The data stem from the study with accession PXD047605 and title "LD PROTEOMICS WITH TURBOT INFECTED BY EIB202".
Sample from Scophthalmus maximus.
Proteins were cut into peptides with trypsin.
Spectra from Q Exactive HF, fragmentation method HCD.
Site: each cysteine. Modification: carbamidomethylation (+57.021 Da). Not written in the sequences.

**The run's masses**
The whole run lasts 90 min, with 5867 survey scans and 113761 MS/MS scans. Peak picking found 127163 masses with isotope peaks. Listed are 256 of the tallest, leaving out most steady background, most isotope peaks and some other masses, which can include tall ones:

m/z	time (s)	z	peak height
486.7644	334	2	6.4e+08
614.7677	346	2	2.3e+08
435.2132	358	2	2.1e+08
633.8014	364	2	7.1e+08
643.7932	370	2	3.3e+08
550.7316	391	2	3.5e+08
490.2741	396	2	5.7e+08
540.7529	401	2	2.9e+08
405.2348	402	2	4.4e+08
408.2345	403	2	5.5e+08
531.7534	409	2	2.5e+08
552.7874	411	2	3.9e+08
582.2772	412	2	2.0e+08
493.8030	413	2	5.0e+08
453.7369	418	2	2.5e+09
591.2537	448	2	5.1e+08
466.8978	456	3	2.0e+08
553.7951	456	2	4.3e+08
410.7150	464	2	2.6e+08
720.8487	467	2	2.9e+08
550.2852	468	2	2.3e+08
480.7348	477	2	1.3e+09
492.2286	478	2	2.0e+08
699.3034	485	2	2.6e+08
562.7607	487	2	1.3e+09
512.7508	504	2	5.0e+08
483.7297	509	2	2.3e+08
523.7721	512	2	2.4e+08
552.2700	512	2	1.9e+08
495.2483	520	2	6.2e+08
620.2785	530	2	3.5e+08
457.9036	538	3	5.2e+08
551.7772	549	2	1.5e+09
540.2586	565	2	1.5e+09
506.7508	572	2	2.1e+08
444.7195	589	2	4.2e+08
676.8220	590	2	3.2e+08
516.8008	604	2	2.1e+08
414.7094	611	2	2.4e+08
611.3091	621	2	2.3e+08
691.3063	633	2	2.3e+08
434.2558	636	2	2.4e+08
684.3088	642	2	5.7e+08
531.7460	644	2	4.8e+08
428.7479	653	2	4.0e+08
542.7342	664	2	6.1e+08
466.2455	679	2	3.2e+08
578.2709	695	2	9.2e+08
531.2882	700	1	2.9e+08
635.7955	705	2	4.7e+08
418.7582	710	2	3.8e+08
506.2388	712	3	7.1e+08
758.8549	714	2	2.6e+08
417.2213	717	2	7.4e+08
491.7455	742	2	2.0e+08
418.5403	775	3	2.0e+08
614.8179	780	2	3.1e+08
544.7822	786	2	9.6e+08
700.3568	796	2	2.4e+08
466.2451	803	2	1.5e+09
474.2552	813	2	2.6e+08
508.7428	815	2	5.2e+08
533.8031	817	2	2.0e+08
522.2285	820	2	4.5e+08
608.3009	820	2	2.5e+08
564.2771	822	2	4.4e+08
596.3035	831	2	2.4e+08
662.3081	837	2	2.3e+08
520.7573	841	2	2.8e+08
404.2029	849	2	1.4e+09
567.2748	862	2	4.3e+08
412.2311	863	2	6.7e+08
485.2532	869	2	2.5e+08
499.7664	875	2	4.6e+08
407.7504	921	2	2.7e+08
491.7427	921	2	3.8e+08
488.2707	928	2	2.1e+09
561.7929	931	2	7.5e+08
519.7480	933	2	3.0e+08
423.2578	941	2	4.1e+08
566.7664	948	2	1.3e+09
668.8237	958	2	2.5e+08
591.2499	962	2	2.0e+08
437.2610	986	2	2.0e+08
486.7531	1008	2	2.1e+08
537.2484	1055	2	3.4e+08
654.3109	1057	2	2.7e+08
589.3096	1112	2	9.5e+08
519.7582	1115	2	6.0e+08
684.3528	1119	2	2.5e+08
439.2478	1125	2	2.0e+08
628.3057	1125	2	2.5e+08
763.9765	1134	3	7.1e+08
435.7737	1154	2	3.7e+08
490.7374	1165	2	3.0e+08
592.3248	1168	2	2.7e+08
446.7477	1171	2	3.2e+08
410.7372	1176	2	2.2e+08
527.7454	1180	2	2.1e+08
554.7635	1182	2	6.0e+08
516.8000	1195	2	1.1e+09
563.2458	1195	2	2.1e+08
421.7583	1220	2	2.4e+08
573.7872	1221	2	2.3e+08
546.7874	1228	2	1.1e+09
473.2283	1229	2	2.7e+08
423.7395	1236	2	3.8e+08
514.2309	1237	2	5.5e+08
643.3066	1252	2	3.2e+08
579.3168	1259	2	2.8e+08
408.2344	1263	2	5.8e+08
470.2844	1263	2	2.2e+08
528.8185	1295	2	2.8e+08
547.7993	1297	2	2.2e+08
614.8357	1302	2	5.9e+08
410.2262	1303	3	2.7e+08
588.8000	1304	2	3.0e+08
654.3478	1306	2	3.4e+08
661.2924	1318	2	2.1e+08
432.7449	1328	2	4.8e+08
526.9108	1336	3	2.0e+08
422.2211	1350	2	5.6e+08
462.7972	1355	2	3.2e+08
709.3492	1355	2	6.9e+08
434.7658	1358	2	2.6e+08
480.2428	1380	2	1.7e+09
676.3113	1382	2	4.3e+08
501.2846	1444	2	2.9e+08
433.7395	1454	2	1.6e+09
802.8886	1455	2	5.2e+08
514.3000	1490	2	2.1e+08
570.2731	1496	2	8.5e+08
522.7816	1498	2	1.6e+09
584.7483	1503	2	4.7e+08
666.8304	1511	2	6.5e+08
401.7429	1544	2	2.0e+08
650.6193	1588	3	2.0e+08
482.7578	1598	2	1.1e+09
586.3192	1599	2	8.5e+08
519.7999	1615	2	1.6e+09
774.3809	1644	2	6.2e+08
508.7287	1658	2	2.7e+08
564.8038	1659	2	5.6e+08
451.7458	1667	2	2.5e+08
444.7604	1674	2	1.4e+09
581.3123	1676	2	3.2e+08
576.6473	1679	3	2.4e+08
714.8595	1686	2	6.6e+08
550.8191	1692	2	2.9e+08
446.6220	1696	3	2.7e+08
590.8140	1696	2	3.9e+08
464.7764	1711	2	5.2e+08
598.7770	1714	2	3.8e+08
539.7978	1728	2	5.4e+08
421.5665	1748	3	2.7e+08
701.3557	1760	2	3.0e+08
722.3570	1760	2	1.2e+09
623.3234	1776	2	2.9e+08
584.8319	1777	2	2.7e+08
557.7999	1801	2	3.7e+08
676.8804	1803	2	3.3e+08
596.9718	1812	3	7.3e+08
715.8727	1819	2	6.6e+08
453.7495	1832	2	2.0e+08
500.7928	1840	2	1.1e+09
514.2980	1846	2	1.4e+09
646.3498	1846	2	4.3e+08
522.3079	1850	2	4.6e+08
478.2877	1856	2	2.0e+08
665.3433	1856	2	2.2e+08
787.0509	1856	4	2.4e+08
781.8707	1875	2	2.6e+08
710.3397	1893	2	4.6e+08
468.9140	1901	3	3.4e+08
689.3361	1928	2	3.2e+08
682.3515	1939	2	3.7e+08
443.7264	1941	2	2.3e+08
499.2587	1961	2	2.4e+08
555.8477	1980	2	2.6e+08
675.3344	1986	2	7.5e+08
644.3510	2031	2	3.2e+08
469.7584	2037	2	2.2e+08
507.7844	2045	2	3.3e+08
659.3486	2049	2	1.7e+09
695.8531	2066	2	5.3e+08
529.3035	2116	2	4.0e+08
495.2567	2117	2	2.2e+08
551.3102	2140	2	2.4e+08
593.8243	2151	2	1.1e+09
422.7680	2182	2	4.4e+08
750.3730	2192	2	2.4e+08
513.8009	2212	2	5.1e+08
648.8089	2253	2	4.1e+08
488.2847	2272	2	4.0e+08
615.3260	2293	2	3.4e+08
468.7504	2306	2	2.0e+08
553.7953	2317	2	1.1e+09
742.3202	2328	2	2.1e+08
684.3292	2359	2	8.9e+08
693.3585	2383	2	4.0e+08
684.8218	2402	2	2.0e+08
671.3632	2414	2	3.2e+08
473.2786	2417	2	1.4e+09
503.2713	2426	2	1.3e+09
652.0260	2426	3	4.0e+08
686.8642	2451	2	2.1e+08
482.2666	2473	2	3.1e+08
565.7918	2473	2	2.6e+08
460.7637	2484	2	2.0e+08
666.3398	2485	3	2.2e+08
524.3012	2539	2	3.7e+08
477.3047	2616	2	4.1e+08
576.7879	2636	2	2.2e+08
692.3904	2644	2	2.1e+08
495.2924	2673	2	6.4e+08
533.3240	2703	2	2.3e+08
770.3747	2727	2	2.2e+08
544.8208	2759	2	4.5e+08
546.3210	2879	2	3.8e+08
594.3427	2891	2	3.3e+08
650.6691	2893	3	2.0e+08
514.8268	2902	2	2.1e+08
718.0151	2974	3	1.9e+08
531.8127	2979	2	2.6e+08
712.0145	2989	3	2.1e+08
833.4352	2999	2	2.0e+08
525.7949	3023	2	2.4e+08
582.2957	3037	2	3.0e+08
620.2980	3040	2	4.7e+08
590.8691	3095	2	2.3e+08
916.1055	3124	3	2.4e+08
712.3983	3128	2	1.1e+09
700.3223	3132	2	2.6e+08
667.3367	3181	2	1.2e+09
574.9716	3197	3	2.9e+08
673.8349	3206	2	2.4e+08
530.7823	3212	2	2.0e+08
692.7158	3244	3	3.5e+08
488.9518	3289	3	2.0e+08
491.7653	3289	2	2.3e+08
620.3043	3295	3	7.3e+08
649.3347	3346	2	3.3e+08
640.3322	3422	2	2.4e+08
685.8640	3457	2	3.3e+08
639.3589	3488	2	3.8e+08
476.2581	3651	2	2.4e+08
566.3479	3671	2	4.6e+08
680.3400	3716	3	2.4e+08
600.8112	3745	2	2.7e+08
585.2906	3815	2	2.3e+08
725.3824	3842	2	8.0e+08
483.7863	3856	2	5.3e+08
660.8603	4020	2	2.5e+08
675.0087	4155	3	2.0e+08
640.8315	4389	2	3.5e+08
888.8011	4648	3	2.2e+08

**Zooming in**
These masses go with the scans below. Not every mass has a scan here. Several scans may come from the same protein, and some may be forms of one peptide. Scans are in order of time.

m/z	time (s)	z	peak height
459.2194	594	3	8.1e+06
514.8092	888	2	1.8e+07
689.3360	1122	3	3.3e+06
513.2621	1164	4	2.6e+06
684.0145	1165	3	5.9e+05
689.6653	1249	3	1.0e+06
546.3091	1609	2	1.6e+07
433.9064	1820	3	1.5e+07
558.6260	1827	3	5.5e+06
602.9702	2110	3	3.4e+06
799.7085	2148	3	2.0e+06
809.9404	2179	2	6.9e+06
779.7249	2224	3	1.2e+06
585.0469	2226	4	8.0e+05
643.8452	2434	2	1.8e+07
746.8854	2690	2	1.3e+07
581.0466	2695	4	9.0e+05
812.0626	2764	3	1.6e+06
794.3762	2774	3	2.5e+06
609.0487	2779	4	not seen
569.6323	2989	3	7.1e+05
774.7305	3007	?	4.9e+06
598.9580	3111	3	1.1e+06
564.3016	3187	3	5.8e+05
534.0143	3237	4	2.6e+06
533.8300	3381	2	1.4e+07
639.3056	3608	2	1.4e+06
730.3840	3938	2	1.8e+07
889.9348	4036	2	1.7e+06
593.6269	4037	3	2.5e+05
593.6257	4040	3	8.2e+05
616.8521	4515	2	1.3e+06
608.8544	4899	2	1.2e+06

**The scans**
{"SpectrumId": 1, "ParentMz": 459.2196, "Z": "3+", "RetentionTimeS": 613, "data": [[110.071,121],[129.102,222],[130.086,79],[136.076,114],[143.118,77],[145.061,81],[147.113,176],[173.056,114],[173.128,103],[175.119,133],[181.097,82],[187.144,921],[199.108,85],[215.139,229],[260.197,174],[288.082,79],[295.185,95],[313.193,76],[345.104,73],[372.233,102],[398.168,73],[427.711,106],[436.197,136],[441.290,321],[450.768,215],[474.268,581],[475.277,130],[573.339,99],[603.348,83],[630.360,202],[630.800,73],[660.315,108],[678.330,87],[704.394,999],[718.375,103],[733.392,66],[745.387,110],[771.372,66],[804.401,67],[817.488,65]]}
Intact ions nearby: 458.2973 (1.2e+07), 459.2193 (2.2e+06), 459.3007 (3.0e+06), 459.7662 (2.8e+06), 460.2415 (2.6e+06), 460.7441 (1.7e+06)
Candidates: {"SVHYPGEAVCTR": 0.60, "DPM[+15.9949]AMPSPLCLK": 0.10, "none of these": 0.30}
Another sequence also explains some of the peaks.
Annotation (top candidate):
110.071	H immonium
136.076	Y immonium
175.119	y1
436.197	y3

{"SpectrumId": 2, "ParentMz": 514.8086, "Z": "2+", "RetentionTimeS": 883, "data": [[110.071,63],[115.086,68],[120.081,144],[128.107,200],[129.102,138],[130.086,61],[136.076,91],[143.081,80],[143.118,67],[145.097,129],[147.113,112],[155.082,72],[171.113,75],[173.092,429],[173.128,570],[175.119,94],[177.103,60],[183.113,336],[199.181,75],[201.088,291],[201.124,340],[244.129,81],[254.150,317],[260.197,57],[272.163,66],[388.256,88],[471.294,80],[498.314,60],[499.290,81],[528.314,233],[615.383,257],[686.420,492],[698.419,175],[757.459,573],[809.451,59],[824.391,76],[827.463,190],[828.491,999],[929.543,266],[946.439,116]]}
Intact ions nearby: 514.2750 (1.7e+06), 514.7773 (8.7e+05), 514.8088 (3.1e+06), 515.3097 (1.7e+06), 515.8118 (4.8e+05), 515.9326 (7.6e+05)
Candidates: {"VTAAAVQQLK": 0.99}
Annotation:
115.086	AA-CO internal
129.102	y1-H2O
130.086	y1-NH3
143.081	AA internal
143.118	AV-CO internal
145.097	TA-CO internal
147.113	y1
155.082	TA-H2O internal
171.113	AV internal
173.092	TA internal
173.128	a2
183.113	b2-H2O
201.124	b2
244.129	TAA internal
254.150	b3-H2O
260.197	y2
272.163	b3
388.256	y3
499.290	y4-NH3
615.383	y5
686.420	y6
757.459	y7
828.491	y8
929.543	y9
Likely co-fragmented peptide: AEEGLGPNIK [z=2] - b2 201.088, y4 471.294, y5 528.314, y7 698.419, y8 827.463

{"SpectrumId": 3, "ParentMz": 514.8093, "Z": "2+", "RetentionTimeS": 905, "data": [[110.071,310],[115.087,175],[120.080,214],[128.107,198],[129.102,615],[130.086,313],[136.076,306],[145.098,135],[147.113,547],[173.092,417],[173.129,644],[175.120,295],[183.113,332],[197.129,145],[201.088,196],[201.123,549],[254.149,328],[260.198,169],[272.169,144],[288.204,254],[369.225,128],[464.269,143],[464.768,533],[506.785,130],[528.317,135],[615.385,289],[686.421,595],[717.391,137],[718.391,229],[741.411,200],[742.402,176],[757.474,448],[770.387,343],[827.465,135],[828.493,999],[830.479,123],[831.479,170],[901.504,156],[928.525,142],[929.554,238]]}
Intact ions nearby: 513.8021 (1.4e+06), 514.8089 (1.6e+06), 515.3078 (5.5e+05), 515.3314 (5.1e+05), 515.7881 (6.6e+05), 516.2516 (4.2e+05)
Same precursor as scan 2 and at about the same time. Recurring here: scan 2's b2, y1, y2, y5, y6, y8 and y9.
Candidates: {"VTAAAVQQLK": 0.99}
Annotation:
129.102	y1-H2O
130.086	y1-NH3
145.098	TA-CO internal
147.113	y1
173.092	TA internal
173.129	a2
183.113	b2-H2O
201.123	b2
254.149	b3-H2O
260.198	y2
615.385	y5
686.421	y6
828.493	y8
929.554	y9

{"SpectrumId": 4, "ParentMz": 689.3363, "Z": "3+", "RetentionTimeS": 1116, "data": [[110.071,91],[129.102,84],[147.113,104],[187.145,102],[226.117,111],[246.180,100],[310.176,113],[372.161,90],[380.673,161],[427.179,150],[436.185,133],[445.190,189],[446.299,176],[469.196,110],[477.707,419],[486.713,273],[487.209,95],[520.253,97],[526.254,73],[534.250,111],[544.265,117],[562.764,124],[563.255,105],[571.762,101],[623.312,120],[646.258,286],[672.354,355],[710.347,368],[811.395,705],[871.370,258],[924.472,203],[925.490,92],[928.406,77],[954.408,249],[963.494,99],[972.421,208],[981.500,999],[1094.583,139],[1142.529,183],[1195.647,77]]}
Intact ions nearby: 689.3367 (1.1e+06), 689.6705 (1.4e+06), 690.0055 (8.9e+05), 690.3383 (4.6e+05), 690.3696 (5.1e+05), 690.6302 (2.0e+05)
Candidates: {"GSYHGGSPQTLGLTSNAQYK": 0.99}
Annotation:
110.071	H immonium
129.102	y1-H2O
147.113	y1
226.117	PQ internal
310.176	y2
372.161	b8^2
427.179	b4-H2O
436.185	b9^2
445.190	b4
477.707	b10-H2O^2
486.713	b10^2
534.250	b11-H2O^2
562.764	b12-H2O^2
563.255	b12-NH3^2
571.762	b12^2
623.312	y5
646.258	b7
710.347	y6
811.395	y7
871.370	b9
924.472	y8
954.408	b10-H2O
963.494	y9-H2O
972.421	b10
981.500	y9
1094.583	y10
1142.529	b12
1195.647	y11

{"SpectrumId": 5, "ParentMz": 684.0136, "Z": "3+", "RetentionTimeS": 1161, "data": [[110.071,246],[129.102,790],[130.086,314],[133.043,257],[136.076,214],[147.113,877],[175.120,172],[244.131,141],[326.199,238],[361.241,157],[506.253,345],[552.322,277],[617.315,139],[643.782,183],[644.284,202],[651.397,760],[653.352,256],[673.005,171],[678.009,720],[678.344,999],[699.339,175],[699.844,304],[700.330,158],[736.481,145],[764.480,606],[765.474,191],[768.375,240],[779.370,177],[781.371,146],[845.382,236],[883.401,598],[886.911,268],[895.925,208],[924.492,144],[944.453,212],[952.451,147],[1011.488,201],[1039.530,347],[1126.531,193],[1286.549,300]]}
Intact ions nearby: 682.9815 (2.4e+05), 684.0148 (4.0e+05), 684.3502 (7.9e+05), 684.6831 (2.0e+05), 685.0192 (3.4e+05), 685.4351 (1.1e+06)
Candidates: {"QGRPIVICDKDDYETIK": 0.99}
Annotation:
129.102	y1-H2O
130.086	y1-NH3
133.043	C(cam) immonium
136.076	Y immonium
147.113	y1
326.199	b6^2
361.241	y3
506.253	y8^2
552.322	b5
643.782	y10^2
644.284	y10^2 13C
651.397	b6
653.352	y5
678.009	precursor-H2O^3
678.344	precursor-NH3^3
699.339	b12^2
700.330	y11^2
736.481	a7
764.480	b7
768.375	y6
845.382	b14^2
883.401	y7
886.911	b15-H2O^2
895.925	b15^2
924.492	b8
952.451	b16^2
1011.488	y8
1039.530	b9
1126.531	y9
1286.549	y10

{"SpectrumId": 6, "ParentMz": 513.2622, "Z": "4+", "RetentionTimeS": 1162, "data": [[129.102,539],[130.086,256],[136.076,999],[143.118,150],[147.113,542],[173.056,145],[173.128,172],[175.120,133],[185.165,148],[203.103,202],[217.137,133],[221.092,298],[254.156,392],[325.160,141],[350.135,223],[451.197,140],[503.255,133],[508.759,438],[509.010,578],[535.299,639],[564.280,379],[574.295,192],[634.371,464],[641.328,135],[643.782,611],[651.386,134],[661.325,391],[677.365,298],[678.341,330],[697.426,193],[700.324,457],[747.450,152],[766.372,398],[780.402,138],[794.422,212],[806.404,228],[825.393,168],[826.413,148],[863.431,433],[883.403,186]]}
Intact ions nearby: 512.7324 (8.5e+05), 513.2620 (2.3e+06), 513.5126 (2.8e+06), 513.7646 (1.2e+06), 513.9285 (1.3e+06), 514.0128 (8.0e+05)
Same neutral mass as scan 5, at another charge and at about the same time. Recurring here: scan 5's y1, y7, y10^2 and y11^2.
Candidates: {"QGRPIVICDKDDYETIK": 0.90}
Annotation:
129.102	y1-H2O
130.086	y1-NH3
136.076	Y immonium
147.113	y1
325.160	b3-NH3
508.759	precursor-H2O^4
509.010	precursor-NH3^4
535.299	b5-NH3
634.371	b6-NH3
641.328	y16^3
643.782	y10^2
700.324	y11^2
747.450	b7-NH3
806.404	y13^2
883.403	y7

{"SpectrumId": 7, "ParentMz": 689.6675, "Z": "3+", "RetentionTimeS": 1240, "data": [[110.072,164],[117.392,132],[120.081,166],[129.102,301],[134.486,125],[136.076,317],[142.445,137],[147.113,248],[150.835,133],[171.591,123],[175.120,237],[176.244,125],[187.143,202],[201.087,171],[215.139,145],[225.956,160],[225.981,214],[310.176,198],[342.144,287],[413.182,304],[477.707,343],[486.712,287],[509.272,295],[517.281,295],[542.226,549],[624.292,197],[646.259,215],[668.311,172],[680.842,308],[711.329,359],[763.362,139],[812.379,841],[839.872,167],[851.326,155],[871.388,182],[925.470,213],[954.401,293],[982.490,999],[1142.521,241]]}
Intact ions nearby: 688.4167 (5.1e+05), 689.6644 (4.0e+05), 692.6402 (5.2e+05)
Against scan 4, the neutral mass is about 0.99 Da heavier. Shared peaks include scan 4's b7, b10^2, b12, y1 and y2. Moved by the same mass: that scan's y5 to 624.292, y6 to 711.329, y7 to 812.379, y8 to 925.470, y9 to 982.490.
Candidates: {"GSYHGGSPQTLGLTSN[+0.9840]AQYK": 0.98}
Annotation:
110.072	H immonium
129.102	y1-H2O
136.076	Y immonium
147.113	y1
187.143	TL-CO internal
215.139	TL internal
310.176	y2
477.707	b10-H2O^2
486.712	b10^2
509.272	y4
624.292	y5
646.259	b7
711.329	y6
812.379	y7
925.470	y8
954.401	b10-H2O
982.490	y9
1142.521	b12

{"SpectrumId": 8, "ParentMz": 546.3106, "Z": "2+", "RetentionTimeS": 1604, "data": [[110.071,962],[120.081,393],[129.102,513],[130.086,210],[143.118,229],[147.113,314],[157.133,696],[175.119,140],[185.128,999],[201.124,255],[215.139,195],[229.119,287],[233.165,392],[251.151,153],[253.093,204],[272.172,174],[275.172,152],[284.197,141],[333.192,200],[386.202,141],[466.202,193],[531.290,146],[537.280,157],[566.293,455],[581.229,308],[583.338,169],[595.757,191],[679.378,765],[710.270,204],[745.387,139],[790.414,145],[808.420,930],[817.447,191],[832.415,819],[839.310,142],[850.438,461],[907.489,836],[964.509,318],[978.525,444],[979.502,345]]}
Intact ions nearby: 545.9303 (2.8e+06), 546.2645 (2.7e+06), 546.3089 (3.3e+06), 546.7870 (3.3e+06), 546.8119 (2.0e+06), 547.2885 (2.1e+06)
Candidates: {"LAVELYQQK": 0.99}
Annotation:
129.102	y1-H2O
130.086	y1-NH3
147.113	y1
157.133	a2
185.128	b2
201.124	VE-CO internal
229.119	VE internal
275.172	y2
284.197	b3
386.202	y3-NH3
566.293	y4
679.378	y5
790.414	y6-H2O
808.420	y6
817.447	b7
907.489	y7
978.525	y8
Likely co-fragmented peptide: HDNVDEETLHIWK [z=3] - b2 253.093, y2 333.192, b4 466.202, b5 581.229, y4 583.338, b6 710.270

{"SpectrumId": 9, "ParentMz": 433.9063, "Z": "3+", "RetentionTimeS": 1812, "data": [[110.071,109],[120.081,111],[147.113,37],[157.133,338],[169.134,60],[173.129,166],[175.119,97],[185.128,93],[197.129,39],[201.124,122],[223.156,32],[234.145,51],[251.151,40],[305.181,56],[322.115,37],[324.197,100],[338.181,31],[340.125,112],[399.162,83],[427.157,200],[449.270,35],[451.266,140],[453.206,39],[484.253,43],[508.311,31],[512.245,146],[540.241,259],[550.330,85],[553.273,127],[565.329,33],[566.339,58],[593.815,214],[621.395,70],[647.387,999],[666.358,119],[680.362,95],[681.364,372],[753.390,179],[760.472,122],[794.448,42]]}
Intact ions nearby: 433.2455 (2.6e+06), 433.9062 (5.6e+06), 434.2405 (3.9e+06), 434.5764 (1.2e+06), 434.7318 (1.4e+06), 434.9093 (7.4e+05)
Candidates: {"LSSDHIPVLYR": 0.99}
Annotation:
110.071	H immonium
169.134	PV-CO internal
173.129	a2
175.119	y1
197.129	PV internal
201.124	b2
223.156	HI-CO internal
251.151	HI internal
322.115	SDH-H2O internal
324.197	y5^2
338.181	y2
340.125	SDH internal
427.157	SSDH internal
449.270	y7^2
451.266	y3
453.206	SDHI internal
512.245	a5
540.241	b5
550.330	y4
593.815	y10^2
647.387	y5
760.472	y6

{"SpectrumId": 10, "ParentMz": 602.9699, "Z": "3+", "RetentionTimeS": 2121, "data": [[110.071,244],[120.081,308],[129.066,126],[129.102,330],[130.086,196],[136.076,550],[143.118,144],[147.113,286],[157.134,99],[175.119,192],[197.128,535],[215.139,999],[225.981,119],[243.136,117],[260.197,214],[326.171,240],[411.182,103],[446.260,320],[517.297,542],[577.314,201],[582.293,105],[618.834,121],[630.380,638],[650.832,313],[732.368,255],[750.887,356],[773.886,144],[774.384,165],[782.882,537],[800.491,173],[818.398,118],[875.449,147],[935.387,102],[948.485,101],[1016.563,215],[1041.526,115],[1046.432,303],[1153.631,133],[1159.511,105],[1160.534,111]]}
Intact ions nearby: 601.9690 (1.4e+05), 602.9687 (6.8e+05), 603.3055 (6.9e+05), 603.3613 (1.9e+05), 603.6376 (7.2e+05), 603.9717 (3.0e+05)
Candidates: {"EITYM[+15.9949]HSEGILAGELK": 0.99}
Annotation:
110.071	H immonium
129.066	AG internal
129.102	y1-H2O
130.086	y1-NH3
136.076	Y immonium
147.113	y1
215.139	a2
243.136	b2
260.197	y2
326.171	b3-H2O
446.260	y4
517.297	y5
577.314	y11^2
618.834	y12-CH4SO^2
630.380	y6
650.832	y12^2
732.368	y13^2
750.887	y14-CH4SO^2
773.886	y14-H2O^2
774.384	y14-NH3^2
782.882	y14^2
800.491	y8
1016.563	y10
1046.432	b9-H2O
1153.631	y11
1159.511	b10-H2O

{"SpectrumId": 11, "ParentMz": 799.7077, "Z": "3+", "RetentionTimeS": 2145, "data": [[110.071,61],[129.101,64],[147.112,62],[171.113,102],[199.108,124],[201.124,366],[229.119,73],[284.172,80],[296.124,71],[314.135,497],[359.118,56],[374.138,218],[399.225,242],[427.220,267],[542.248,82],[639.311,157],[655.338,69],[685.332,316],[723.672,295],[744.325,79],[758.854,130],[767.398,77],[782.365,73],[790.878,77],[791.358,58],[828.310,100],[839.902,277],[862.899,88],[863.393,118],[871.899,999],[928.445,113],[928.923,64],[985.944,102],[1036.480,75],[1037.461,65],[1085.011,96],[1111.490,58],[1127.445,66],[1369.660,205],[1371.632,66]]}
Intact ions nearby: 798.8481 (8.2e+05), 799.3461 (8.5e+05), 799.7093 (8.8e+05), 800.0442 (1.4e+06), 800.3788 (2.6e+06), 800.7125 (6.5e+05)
Candidates: {"DLPTDIPEM[+15.9949]PPCTFKPEEHK": 0.99}
Annotation:
110.071	H immonium
129.101	y1-H2O
147.112	y1
171.113	PT-CO internal
199.108	PT internal
201.124	a2
229.119	b2
284.172	y2
296.124	PTD-H2O internal
314.135	PTD internal
374.138	PEM[+15.9949] internal
399.225	a4
427.220	b4
542.248	b5
639.311	y5
655.338	b6
685.332	y11^2
723.672	y18^3
758.854	y12^2
767.398	y6
839.902	y14-CH4SO^2
862.899	y14-H2O^2
863.393	y14-NH3^2
871.899	y14^2
928.445	b16^2
985.944	y16^2
1036.480	y17^2
1085.011	y18^2
1369.660	y11

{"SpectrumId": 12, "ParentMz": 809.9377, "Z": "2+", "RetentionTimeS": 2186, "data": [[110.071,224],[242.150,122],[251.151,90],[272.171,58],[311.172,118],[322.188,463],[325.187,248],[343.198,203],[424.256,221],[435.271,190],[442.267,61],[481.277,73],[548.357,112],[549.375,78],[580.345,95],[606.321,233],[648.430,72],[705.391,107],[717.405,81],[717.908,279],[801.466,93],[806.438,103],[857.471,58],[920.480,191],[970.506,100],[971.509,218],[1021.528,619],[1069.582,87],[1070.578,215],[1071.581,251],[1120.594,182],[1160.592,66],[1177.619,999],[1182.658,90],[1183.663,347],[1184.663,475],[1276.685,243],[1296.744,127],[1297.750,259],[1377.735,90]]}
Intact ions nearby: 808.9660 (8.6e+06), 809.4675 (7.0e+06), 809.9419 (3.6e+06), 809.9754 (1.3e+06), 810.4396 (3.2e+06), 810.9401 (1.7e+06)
Candidates: {"GALTVGVTNTVGSSISR": 0.90}
Annotation:
242.150	b3
325.187	b4-H2O
343.198	b4
424.256	b5-H2O
442.267	b5
481.277	b6-H2O
580.345	b7-H2O
606.321	y6
705.391	y7
806.438	y8
920.480	y9
1021.528	y10
1070.578	b12
1071.581	b12 13C
1120.594	y11
1160.592	y12-NH3
1177.619	y12
1276.685	y13
1377.735	y14
Likely co-fragmented peptide: ALHILVNNAAASGLPR [z=2] - y2 272.171, b3 322.188, b4 435.271, b5 548.357, y10 970.506, y11 1069.582, y12 1182.658

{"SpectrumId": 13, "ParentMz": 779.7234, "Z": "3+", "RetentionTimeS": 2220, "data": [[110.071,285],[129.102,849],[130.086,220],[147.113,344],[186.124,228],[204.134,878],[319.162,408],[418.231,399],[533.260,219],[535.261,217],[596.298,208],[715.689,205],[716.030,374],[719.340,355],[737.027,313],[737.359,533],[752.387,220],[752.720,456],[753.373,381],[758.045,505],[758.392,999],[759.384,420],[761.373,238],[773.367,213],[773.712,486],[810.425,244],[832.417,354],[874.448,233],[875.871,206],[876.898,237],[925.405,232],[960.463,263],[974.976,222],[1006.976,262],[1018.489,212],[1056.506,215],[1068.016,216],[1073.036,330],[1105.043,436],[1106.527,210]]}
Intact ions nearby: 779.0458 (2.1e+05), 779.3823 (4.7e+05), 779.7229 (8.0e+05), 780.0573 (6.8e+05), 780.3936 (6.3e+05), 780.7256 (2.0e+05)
Candidates: {"KPVFLHQGHM[+15.9949]QWLWDVDGK": 0.99}
Annotation:
110.071	H immonium
129.102	y1-H2O
130.086	y1-NH3
147.113	y1
186.124	y2-H2O
204.134	y2
319.162	y3
418.231	y4
533.260	y5
596.298	b10^2
719.340	y6
737.027	y18^3
737.359	y18^3 13C
753.373	b12^2
758.392	precursor-CH4SO^3
773.712	precursor-H2O^3
832.417	y7
876.898	y14^2
960.463	b15^2
974.976	y16-CH4SO^2
1006.976	y16^2
1018.489	y8
1056.506	y17^2
1073.036	y18-CH4SO^2
1105.043	y18^2

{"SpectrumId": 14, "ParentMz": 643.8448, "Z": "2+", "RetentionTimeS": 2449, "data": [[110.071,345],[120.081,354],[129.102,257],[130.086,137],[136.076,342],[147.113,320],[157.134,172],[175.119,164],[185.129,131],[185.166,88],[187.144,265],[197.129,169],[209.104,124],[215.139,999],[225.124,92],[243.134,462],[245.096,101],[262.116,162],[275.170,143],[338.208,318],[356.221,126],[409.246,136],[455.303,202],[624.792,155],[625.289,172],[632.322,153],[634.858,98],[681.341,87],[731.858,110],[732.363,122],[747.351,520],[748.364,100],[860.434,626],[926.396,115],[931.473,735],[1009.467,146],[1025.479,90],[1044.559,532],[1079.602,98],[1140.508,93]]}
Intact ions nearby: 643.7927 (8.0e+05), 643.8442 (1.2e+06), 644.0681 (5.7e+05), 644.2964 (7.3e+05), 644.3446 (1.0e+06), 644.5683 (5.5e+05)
Candidates: {"EILALDDEIQK": 0.99}
Annotation:
129.102	y1-H2O
130.086	y1-NH3
147.113	y1
157.134	LA-CO internal
185.129	LA internal
215.139	a2
225.124	b2-H2O
243.134	b2
275.170	y2
338.208	b3-H2O
356.221	b3
409.246	b4-H2O
632.322	y5
747.351	y6
860.434	y7
931.473	y8
1044.559	y9

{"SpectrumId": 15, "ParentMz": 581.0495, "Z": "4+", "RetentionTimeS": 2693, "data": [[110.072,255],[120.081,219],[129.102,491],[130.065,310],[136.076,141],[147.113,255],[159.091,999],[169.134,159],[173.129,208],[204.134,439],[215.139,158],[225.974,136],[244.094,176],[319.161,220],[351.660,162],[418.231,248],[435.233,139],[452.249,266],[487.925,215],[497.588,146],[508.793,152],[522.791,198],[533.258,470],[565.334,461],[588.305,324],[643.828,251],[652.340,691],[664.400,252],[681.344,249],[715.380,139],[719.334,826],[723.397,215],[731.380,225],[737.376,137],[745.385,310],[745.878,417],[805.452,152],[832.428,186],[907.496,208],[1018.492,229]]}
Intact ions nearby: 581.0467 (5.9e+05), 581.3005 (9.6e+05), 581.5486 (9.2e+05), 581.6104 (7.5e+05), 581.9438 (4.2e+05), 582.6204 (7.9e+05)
Compared with scan 13, the neutral mass is about 15.98 Da lighter. Shared peaks include scan 13's y1, y2, y3, y4, y5, y6, y7 and y8. Shifted by that mass, divided by the ion's charge: that scan's b10^2 to 588.305, b12^2 to 745.385.
Candidates: {"KPVFLHQGHMQWLWDVDGK": 0.99}
Annotation:
110.072	H immonium
120.081	F immonium
129.102	y1-H2O
147.113	y1
159.091	W immonium
204.134	y2
319.161	y3
351.660	y6-NH3^2
418.231	y4
435.233	b11^3
522.791	b9^2
533.258	y5
588.305	b10^2
643.828	b11-NH3^2
652.340	b11^2
719.334	y6
745.385	b12^2
832.428	y7
1018.492	y8

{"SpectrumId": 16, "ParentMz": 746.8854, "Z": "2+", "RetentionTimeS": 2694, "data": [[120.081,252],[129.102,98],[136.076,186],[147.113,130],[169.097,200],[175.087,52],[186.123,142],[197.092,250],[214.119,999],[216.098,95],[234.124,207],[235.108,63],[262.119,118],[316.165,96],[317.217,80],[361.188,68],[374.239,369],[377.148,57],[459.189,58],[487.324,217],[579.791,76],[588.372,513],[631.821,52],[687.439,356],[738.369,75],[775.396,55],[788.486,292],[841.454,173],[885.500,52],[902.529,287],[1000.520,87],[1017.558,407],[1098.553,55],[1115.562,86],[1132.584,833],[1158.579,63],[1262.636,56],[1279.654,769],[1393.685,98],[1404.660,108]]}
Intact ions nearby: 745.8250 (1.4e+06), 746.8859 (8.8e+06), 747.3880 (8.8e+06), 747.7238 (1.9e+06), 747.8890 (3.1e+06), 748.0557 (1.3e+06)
Candidates: {"VNFDDNTVTLGGLK": 0.99}
Annotation:
120.081	F immonium
129.102	y1-H2O
147.113	y1
186.123	a2
197.092	b2-NH3
214.119	b2
216.098	NT internal
234.124	NF-CO internal
262.119	NF internal
317.217	y3
361.188	b3
374.239	y4
377.148	NFD internal
459.189	b4-NH3
487.324	y5
588.372	y6
631.821	y12-NH3^2
687.439	y7
738.369	precursor-NH3^2
788.486	y8
885.500	y9-NH3
902.529	y9
1017.558	y10
1115.562	y11-NH3
1132.584	y11
1262.636	y12-NH3
1279.654	y12
1393.685	y13

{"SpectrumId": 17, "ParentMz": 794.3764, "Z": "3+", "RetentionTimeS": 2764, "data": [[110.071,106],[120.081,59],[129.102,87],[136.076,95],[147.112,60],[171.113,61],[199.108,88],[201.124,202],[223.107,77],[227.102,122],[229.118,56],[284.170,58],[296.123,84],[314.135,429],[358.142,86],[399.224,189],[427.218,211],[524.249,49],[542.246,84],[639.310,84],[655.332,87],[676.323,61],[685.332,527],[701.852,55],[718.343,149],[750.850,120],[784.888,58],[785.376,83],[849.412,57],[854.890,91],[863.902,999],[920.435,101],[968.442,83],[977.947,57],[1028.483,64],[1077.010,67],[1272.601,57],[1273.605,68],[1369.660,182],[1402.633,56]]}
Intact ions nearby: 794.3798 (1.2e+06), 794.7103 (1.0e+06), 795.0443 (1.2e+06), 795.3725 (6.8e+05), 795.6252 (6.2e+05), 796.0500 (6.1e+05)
Compared with scan 11, this peptide measures about 15.99 Da lighter. Recurring here: that scan's b4, b5, b6, y1, y2, y5, y11 and y11^2. Moved by the same mass, divided by the ion's charge: that scan's b16^2 to 920.435, y12^2 to 750.850, y14^2 to 863.902, y16^2 to 977.947, y17^2 to 1028.483.
Candidates: {"DLPTDIPEMPPCTFKPEEHK": 0.99}
Annotation:
110.071	H immonium
120.081	F immonium
129.102	y1-H2O
147.112	y1
171.113	PT-CO internal
199.108	PT internal
201.124	a2
227.102	PE internal
229.118	b2
284.170	y2
296.123	PTD-H2O internal
314.135	PTD internal
358.142	PEM internal
399.224	a4
427.218	b4
524.249	y4-H2O
542.246	b5
639.310	y5
655.332	b6
676.323	y11-H2O^2
685.332	y11^2
718.343	y18^3
750.850	y12^2
854.890	y14-H2O^2
863.902	y14^2
920.435	b16^2
977.947	y16^2
1028.483	y17^2
1077.010	y18^2
1272.601	y10
1273.605	y10 13C
1369.660	y11

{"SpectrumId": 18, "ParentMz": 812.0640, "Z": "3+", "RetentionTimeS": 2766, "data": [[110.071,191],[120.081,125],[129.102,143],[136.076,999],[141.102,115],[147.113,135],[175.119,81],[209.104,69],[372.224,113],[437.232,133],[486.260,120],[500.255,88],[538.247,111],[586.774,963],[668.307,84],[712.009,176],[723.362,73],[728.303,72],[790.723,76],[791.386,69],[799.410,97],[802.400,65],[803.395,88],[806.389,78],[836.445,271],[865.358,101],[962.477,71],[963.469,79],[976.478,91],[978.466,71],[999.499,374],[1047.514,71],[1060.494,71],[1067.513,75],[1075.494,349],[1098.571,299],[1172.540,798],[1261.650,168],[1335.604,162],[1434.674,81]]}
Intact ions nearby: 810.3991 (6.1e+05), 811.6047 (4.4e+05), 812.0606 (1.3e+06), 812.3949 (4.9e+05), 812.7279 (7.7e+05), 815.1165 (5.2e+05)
Candidates: {"LWHATNLYVYPPLHEYCEK as its M+1 isotope": 0.99}
Annotation:
110.071	H immonium
129.102	y1-H2O
136.076	Y immonium
147.113	y1
209.104	HA internal
437.232	b3
500.255	b8^2
538.247	y8^2
586.774	y9^2
668.307	y10^2
712.009	y17^3
723.362	b6
728.303	y5
836.445	b7
865.358	y6
963.469	y15^2
999.499	b8
1067.513	y17^2
1075.494	y8
1098.571	b9
1172.540	y9
1261.650	b10
1335.604	y10
1434.674	y11

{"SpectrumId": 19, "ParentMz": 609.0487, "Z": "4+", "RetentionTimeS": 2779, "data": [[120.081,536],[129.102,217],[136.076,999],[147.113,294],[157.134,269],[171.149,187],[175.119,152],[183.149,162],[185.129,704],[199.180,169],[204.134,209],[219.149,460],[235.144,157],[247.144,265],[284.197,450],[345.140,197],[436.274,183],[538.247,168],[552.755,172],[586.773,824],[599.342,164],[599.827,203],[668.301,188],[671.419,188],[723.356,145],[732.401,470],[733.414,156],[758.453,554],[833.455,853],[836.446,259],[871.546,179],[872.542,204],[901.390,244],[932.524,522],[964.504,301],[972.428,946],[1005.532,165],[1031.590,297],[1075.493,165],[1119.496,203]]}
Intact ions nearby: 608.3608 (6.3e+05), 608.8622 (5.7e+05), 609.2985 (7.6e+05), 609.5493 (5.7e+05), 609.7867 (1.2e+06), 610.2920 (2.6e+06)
Candidates: {"LWHATNLYVYPPLHEYCEK": 0.90}
Annotation:
129.102	y1-H2O
136.076	Y immonium
147.113	y1
538.247	y8^2
586.773	y9^2
668.301	y10^2
723.356	b6
836.446	b7
1075.493	y8
Likely co-fragmented peptide: IAVVTGAVMGIGK [z=2] - b2 185.129, y2 204.134, b3 284.197, y8 732.401, y9 833.455, y10 932.524, y11 1031.590

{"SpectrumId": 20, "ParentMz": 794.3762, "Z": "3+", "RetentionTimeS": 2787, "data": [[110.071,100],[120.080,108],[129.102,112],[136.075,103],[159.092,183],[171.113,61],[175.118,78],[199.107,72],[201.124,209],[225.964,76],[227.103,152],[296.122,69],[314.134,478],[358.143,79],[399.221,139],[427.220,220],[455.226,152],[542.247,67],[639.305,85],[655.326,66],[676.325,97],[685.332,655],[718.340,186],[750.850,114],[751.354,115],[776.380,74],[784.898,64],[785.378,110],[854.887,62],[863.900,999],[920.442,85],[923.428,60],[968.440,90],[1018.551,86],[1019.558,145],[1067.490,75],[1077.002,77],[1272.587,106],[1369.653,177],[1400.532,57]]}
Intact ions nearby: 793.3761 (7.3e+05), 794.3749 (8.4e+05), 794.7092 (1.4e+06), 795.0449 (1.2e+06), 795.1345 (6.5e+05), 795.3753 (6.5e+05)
Same precursor as scan 17 and at about the same time. Recurring here: scan 17's y5, y10, y11, y11^2, y12^2, y14^2, y18^2 and y18^3.
Candidates: {"DLPTDIPEMPPCTFKPEEHK": 0.90}
Annotation:
110.071	H immonium
120.080	F immonium
129.102	y1-H2O
171.113	PT-CO internal
199.107	PT internal
201.124	a2
227.103	PE internal
296.122	PTD-H2O internal
314.134	PTD internal
358.143	PEM internal
399.221	a4
427.220	b4
542.247	b5
639.305	y5
655.326	b6
676.325	y11-H2O^2
685.332	y11^2
718.340	y18^3
750.850	y12^2
751.354	y12^2 13C
854.887	y14-H2O^2
863.900	y14^2
920.442	b16^2
1077.002	y18^2
1272.587	y10
1369.653	y11

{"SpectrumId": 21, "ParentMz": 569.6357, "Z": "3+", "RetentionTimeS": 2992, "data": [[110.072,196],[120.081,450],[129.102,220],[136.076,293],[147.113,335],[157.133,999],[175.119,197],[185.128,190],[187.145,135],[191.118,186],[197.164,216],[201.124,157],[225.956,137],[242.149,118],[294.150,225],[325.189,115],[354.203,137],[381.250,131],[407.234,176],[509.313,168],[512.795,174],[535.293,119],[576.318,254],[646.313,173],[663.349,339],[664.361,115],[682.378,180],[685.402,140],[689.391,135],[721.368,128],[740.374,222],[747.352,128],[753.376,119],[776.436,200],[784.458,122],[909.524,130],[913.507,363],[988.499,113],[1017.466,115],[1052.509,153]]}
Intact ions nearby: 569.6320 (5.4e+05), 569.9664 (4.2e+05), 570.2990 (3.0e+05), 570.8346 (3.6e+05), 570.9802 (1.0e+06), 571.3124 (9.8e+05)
Candidates: {"AIQTLQM[+15.9949]ELQQIM[+15.9949]K": 0.90}
Annotation:
129.102	y1-H2O
147.113	y1
157.133	a2
185.128	b2
294.150	y2
407.234	y3
509.313	b5-H2O
535.293	y4
663.349	y5
753.376	y12-NH3^2
776.436	y6
1052.509	y8

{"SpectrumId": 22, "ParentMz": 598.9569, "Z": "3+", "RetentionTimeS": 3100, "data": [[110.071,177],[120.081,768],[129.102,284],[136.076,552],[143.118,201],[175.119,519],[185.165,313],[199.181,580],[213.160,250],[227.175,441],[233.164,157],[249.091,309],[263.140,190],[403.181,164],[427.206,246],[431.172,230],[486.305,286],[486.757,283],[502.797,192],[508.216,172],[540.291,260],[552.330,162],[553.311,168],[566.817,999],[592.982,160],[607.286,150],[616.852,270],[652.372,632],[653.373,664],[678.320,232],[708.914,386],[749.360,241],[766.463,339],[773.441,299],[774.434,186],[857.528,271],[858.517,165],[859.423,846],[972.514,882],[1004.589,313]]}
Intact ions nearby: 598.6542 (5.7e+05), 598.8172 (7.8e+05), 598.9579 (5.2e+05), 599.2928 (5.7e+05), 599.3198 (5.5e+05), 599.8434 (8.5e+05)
Candidates: {"VIFLEDDDVAAVM[+15.9949]EGR": 0.90}
Annotation:
120.081	F immonium
175.119	y1
185.165	a2
213.160	b2
508.216	y4
607.286	y5
678.320	y6
749.360	y7

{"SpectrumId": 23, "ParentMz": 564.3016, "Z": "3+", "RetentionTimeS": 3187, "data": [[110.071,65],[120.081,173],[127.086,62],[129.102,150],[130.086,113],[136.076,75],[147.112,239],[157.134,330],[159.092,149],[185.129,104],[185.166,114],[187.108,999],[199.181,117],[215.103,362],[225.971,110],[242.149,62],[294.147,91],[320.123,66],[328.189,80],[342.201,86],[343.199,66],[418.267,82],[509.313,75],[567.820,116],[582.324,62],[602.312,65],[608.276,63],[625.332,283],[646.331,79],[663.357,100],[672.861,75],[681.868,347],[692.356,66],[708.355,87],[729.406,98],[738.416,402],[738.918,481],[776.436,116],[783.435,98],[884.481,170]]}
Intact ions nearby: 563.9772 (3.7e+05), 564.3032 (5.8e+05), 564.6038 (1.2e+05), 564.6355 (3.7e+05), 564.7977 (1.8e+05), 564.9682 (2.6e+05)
Against scan 21, the neutral mass is about 16.00 Da lighter. The peaks in common include that scan's b2, y1, y2, y5 and y6.
Candidates: {"AIQTLQMELQQIM[+15.9949]K": 0.90}
Annotation:
129.102	y1-H2O
130.086	y1-NH3
147.112	y1
157.134	a2
185.129	b2
294.147	y2
509.313	b5-H2O
646.331	y5-NH3
663.357	y5
776.436	y6
Likely co-fragmented peptide: DVLLDIHTHLDLSAK [z=3] - b2 215.103, b3 328.189, y4 418.267, y7 783.435, y8 884.481

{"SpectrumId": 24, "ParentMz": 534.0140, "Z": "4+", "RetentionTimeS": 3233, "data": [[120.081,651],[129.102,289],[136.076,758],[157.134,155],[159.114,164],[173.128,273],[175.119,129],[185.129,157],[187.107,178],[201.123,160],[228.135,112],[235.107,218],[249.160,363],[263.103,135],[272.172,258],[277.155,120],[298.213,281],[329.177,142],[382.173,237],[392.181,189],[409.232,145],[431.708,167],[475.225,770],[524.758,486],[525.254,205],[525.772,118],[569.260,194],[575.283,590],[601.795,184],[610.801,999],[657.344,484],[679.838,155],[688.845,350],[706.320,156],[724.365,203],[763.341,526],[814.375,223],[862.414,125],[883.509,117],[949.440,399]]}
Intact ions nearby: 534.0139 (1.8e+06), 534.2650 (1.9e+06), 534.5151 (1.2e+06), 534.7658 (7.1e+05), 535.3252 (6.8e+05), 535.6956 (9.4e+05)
Candidates: {"YLDFFAGVATVSVGHCHPR": 0.99}
Annotation:
120.081	F immonium
136.076	Y immonium
159.114	VS-CO internal
173.128	TV-CO internal
175.119	y1
187.107	VS internal
201.123	TV internal
228.135	AGV internal
235.107	DF-CO internal
249.160	a2
263.103	DF internal
272.172	y2
277.155	b2
382.173	y6^2
392.181	b3
409.232	y3
431.708	y7^2
475.225	y8^2
524.758	y9^2
569.260	y4
575.283	y10^2
601.795	y11-H2O^2
610.801	y11^2
679.838	y13-H2O^2
688.845	y13^2
706.320	y5
724.365	y14^2
763.341	y6
814.375	b7
862.414	y7
949.440	y8

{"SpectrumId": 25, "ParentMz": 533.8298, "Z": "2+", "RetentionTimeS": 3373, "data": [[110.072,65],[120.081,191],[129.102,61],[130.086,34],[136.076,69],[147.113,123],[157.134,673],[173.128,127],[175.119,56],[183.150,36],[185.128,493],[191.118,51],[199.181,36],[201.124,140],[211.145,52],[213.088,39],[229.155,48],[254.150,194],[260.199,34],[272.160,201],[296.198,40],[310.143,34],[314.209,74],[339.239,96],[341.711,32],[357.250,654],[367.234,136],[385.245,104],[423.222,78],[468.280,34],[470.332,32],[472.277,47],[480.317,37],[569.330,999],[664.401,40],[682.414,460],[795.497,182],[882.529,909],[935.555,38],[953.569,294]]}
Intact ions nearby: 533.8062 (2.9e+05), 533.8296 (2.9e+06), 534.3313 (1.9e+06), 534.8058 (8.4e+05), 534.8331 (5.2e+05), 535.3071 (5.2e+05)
Candidates: {"LASLLPDPLK": 0.99}
Annotation:
129.102	y1-H2O
130.086	y1-NH3
147.113	y1
157.134	a2
173.128	SL-CO internal
183.150	LP-CO internal
185.128	b2
201.124	SL internal
211.145	LP internal
213.088	PD internal
254.150	b3-H2O
260.199	y2
272.160	b3
296.198	SLL-H2O internal
314.209	SLL internal
339.239	y3-H2O
341.711	y6^2
357.250	y3
367.234	b4-H2O
385.245	b4
423.222	LPDP internal
468.280	y9-H2O^2
472.277	y4
480.317	b5-H2O
569.330	y5
664.401	y6-H2O
682.414	y6
795.497	y7
882.529	y8
935.555	y9-H2O
953.569	y9

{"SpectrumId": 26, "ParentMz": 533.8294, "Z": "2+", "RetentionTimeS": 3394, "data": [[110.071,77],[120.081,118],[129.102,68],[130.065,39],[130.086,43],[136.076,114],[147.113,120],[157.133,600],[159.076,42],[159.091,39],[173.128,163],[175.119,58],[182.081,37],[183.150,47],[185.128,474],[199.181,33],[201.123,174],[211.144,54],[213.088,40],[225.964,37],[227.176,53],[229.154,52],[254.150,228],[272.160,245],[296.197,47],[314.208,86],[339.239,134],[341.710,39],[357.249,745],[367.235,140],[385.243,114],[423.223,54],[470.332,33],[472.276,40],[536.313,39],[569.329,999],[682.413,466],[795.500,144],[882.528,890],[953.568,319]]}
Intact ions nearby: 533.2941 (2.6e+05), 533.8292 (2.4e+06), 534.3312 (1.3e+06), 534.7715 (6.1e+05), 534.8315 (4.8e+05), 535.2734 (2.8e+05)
Same precursor as scan 25 and at about the same time. The peaks in common include scan 25's y3, y4, y5, y6, y6^2, y7, y8 and y9.
Candidates: {"LASLLPDPLK": 0.99}
Annotation:
129.102	y1-H2O
130.086	y1-NH3
147.113	y1
157.133	a2
159.076	AS internal
173.128	SL-CO internal
183.150	LP-CO internal
185.128	b2
199.181	LL-CO internal
201.123	SL internal
211.144	LP internal
213.088	PD internal
227.176	LL internal
254.150	b3-H2O
272.160	b3
296.197	SLL-H2O internal
314.208	SLL internal
339.239	y3-H2O
341.710	y6^2
357.249	y3
367.235	b4-H2O
385.243	b4
423.223	LPDP internal
472.276	y4
569.329	y5
682.413	y6
795.500	y7
882.528	y8
953.568	y9

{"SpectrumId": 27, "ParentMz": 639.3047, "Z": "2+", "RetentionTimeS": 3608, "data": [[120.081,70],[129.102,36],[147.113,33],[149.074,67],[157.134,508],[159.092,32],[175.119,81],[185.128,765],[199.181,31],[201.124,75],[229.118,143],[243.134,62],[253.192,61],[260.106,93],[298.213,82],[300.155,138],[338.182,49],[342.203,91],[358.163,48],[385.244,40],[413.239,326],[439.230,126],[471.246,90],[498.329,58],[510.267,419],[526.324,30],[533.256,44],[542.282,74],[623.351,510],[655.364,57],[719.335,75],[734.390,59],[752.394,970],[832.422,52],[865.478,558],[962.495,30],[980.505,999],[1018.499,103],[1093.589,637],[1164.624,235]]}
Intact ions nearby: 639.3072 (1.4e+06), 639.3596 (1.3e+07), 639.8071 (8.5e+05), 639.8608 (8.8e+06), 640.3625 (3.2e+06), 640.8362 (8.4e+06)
Compared with scan 15, the neutral mass is about 1043.57 Da lighter. Recurring here: scan 15's y1, y5, y6, y7 and y8.
Candidates: {"MQWLWDVDGK": 0.75, "none of these": 0.25}
Annotation:
129.102	y1-H2O
147.113	y1
159.092	W immonium
260.106	b2
533.256	y5
719.335	y6
832.422	y7
1018.499	y8

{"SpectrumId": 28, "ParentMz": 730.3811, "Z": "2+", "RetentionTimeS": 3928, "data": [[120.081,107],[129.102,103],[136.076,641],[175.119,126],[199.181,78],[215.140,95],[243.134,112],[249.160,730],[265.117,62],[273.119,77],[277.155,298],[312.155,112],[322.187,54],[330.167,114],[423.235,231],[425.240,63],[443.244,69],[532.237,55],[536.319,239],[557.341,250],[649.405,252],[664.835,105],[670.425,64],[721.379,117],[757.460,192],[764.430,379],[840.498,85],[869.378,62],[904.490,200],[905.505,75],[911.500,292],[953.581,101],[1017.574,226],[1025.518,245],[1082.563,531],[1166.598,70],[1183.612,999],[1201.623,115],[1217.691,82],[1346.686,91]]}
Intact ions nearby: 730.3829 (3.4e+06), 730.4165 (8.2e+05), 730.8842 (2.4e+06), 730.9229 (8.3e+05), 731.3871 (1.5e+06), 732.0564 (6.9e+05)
Candidates: {"LYTGNFDIITFR": 0.99}
Annotation:
120.081	F immonium
136.076	Y immonium
175.119	y1
215.140	IT internal
249.160	a2
265.117	YT internal
273.119	TGN internal
277.155	b2
322.187	y2
423.235	y3
532.237	b5-NH3
536.319	y4
649.405	y5
664.835	y11-H2O^2
721.379	precursor-H2O^2
764.430	y6
911.500	y7
1082.563	y9
1183.612	y10
1346.686	y11

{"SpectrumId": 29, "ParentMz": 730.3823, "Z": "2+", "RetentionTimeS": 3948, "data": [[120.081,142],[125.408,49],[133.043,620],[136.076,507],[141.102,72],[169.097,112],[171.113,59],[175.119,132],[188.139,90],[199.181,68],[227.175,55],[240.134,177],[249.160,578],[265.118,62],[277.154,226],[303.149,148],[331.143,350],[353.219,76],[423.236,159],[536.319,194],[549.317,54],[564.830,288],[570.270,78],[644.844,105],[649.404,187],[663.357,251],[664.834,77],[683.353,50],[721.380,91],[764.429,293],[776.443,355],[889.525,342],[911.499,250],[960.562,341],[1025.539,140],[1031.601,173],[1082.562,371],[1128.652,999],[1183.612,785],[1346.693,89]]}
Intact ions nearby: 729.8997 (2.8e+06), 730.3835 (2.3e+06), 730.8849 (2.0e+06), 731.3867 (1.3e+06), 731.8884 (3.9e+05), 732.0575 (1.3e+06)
Same precursor as scan 28 and at about the same time. The peaks in common include that scan's y1, y3, y4, y5, y6, y7, y9 and y10.
Candidates: {"LYTGNFDIITFR": 0.99}
Annotation:
120.081	F immonium
136.076	Y immonium
175.119	y1
199.181	II-CO internal
227.175	II internal
249.160	a2
265.118	YT internal
277.154	b2
423.236	y3
536.319	y4
649.404	y5
664.834	y11-H2O^2
721.380	precursor-H2O^2
764.429	y6
911.499	y7
1025.539	y8
1082.562	y9
1183.612	y10

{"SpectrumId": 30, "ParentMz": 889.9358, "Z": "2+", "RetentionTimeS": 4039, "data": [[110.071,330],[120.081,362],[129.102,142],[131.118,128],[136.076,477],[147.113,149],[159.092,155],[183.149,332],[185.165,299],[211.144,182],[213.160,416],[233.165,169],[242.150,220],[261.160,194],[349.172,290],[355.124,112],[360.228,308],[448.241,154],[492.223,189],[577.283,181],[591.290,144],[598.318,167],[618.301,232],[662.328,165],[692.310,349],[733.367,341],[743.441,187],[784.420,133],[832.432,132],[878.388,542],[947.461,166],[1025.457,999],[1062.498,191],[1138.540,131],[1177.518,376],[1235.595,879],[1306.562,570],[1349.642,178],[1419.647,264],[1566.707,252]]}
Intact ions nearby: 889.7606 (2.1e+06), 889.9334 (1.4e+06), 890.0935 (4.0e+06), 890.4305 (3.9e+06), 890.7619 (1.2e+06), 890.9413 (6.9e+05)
Relative to scan 22, the neutral mass is about 15.99 Da lighter. Shared peaks include scan 22's b2. Shifted by that mass: that scan's y4 to 492.223, y5 to 591.290, y6 to 662.328, y7 to 733.367.
Candidates: {"VIFLEDDDVAAVMEGR": 0.99}
Annotation:
120.081	F immonium
185.165	a2
213.160	b2
360.228	b3
492.223	y4
591.290	y5
662.328	y6
733.367	y7
832.432	y8
947.461	y9
1062.498	y10
1177.518	y11
1306.562	y12
1419.647	y13
1566.707	y14
Likely co-fragmented peptide: LQGDALSVGGYEQNPIFWDEVSDK [z=3] - y1 147.113, b2 242.150, y3 349.172, y4 448.241, y5 577.283, b6 598.318, y6 692.310, b8 784.420, y7 878.388, y8 1025.457, y9 1138.540, y10 1235.595, y11 1349.642

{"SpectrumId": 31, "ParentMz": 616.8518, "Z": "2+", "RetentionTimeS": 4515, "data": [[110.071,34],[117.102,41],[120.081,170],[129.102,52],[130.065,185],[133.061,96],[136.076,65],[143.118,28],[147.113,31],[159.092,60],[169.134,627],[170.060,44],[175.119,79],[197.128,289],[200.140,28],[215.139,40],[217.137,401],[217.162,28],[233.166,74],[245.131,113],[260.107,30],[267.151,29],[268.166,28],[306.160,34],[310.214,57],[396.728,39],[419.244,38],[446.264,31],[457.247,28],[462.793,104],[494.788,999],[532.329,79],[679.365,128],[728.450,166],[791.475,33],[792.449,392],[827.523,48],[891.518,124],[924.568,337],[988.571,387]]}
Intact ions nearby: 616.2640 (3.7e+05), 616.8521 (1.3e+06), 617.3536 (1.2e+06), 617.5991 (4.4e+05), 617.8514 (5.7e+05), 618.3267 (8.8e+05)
Candidates: {"LMPVIM[+15.9949]IIMR": 0.99}
Annotation:
169.134	PV-CO internal
175.119	y1
197.128	PV internal
217.137	a2
245.131	b2
306.160	y2
310.214	PVI internal
396.728	y6^2
419.244	y3
446.264	y7^2
457.247	PVIM[+15.9949] internal
462.793	y8-CH4SO^2
494.788	y8^2
532.329	y4
679.365	y5
728.450	y6-CH4SO
792.449	y6
827.523	y7-CH4SO
891.518	y7
924.568	y8-CH4SO
988.571	y8

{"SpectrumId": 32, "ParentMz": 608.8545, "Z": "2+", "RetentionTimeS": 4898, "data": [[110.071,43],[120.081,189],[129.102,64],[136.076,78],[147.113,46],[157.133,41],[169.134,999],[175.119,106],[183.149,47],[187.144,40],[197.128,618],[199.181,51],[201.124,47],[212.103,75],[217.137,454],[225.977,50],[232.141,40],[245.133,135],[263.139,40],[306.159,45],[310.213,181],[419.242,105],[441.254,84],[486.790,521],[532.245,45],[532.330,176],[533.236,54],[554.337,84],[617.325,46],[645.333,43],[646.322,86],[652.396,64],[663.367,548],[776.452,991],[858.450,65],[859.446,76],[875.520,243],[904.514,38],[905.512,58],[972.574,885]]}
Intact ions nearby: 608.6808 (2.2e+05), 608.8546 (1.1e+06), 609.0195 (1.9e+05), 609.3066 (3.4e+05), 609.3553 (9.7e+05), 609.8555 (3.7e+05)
Compared with scan 31, the neutral mass is about 15.99 Da lighter. Shared peaks include that scan's b2, y1, y2, y3 and y4. Moved by the same mass, divided by the ion's charge: that scan's y5 to 663.367, y6 to 776.452, y7 to 875.520, y8 to 972.574, y8^2 to 486.790.
Candidates: {"LMPVIMIIMR": 0.99}
Annotation:
169.134	PV-CO internal
175.119	y1
197.128	PV internal
217.137	a2
245.133	b2
306.159	y2
310.213	PVI internal
419.242	y3
441.254	b4
486.790	y8^2
532.330	y4
554.337	b5
663.367	y5
776.452	y6
875.520	y7
972.574	y8

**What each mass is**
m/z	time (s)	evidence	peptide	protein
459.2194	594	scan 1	SVHYPGEAVCTR (uncertain)	gfpt1, if the peptide is right
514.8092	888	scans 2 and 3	VTAAAVQQLK	Alanine--glyoxylate aminotransferase 2, mitochondrial (A0A2U9CFX3)
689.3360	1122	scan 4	GSYHGGSPQTLGLTSNAQYK	Alanine--glyoxylate aminotransferase 2, mitochondrial (A0A2U9CFX3)
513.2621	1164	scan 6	QGRPIVICDKDDYETIK	gfpt1
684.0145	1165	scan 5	QGRPIVICDKDDYETIK	gfpt1
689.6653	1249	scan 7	GSYHGGSPQTLGLTSN[+0.9840]AQYK	Alanine--glyoxylate aminotransferase 2, mitochondrial (A0A2U9CFX3)
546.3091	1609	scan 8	LAVELYQQK	gfpt1
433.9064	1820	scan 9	LSSDHIPVLYR	gfpt1
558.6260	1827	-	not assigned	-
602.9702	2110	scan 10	EITYM[+15.9949]HSEGILAGELK	gfpt1
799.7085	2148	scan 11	DLPTDIPEM[+15.9949]PPCTFKPEEHK	Alanine--glyoxylate aminotransferase 2, mitochondrial (A0A2U9CFX3)
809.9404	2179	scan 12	GALTVGVTNTVGSSISR	gfpt1
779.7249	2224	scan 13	KPVFLHQGHM[+15.9949]QWLWDVDGK	Alanine--glyoxylate aminotransferase 2, mitochondrial (A0A2U9CFX3)
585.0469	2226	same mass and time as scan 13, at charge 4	KPVFLHQGHM[+15.9949]QWLWDVDGK	Alanine--glyoxylate aminotransferase 2, mitochondrial (A0A2U9CFX3)
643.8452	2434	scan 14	EILALDDEIQK	gfpt1
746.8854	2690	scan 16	VNFDDNTVTLGGLK	gfpt1
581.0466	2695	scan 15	KPVFLHQGHMQWLWDVDGK	Alanine--glyoxylate aminotransferase 2, mitochondrial (A0A2U9CFX3)
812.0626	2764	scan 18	LWHATNLYVYPPLHEYCEK as its M+1 isotope	Alanine--glyoxylate aminotransferase 2, mitochondrial (A0A2U9CFX3)
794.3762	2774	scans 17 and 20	DLPTDIPEMPPCTFKPEEHK	Alanine--glyoxylate aminotransferase 2, mitochondrial (A0A2U9CFX3)
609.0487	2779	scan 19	LWHATNLYVYPPLHEYCEK	Alanine--glyoxylate aminotransferase 2, mitochondrial (A0A2U9CFX3)
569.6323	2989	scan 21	AIQTLQM[+15.9949]ELQQIM[+15.9949]K	gfpt1
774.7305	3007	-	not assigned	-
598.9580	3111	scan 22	VIFLEDDDVAAVM[+15.9949]EGR	gfpt1
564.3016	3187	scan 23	AIQTLQMELQQIM[+15.9949]K	gfpt1
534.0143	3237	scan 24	YLDFFAGVATVSVGHCHPR	Alanine--glyoxylate aminotransferase 2, mitochondrial (A0A2U9CFX3)
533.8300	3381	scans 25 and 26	LASLLPDPLK	Alanine--glyoxylate aminotransferase 2, mitochondrial (A0A2U9CFX3)
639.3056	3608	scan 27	MQWLWDVDGK (uncertain)	Alanine--glyoxylate aminotransferase 2, mitochondrial (A0A2U9CFX3), if the peptide is right
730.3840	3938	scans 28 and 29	LYTGNFDIITFR	Alanine--glyoxylate aminotransferase 2, mitochondrial (A0A2U9CFX3)
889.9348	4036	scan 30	VIFLEDDDVAAVMEGR	gfpt1
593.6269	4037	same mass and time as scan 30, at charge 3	VIFLEDDDVAAVMEGR	gfpt1
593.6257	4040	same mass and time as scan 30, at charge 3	VIFLEDDDVAAVMEGR	gfpt1
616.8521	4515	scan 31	LMPVIM[+15.9949]IIMR	gfpt1
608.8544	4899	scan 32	LMPVIMIIMR	gfpt1

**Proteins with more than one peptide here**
- Scans 2, 3, 4, 7, 11, 13, 15, 17, 18, 19, 20, 24, 25, 26, 28 and 29: 8 peptides of Alanine--glyoxylate aminotransferase 2, mitochondrial (SMAX5B_013905, A0A2U9CFX3). These scans cover residues 40-59, 86-104, 106-134, 136-164 and 185-216 of its 513 residues. Scan 27 may belong here too.
- Scans 5, 6, 8, 9, 10, 12, 14, 16, 21, 22, 23, 30, 31 and 32: 10 peptides of glutamine--fructose-6-phosphate transaminase (isomerizing) (gfpt1, A0A2U9BSG3). These scans cover residues 217-227, 274-289, 306-319, 345-358, 441-457, 520-539, 562-577, 587-596 and 614-630 of its 682 residues. Scan 1 may belong here too.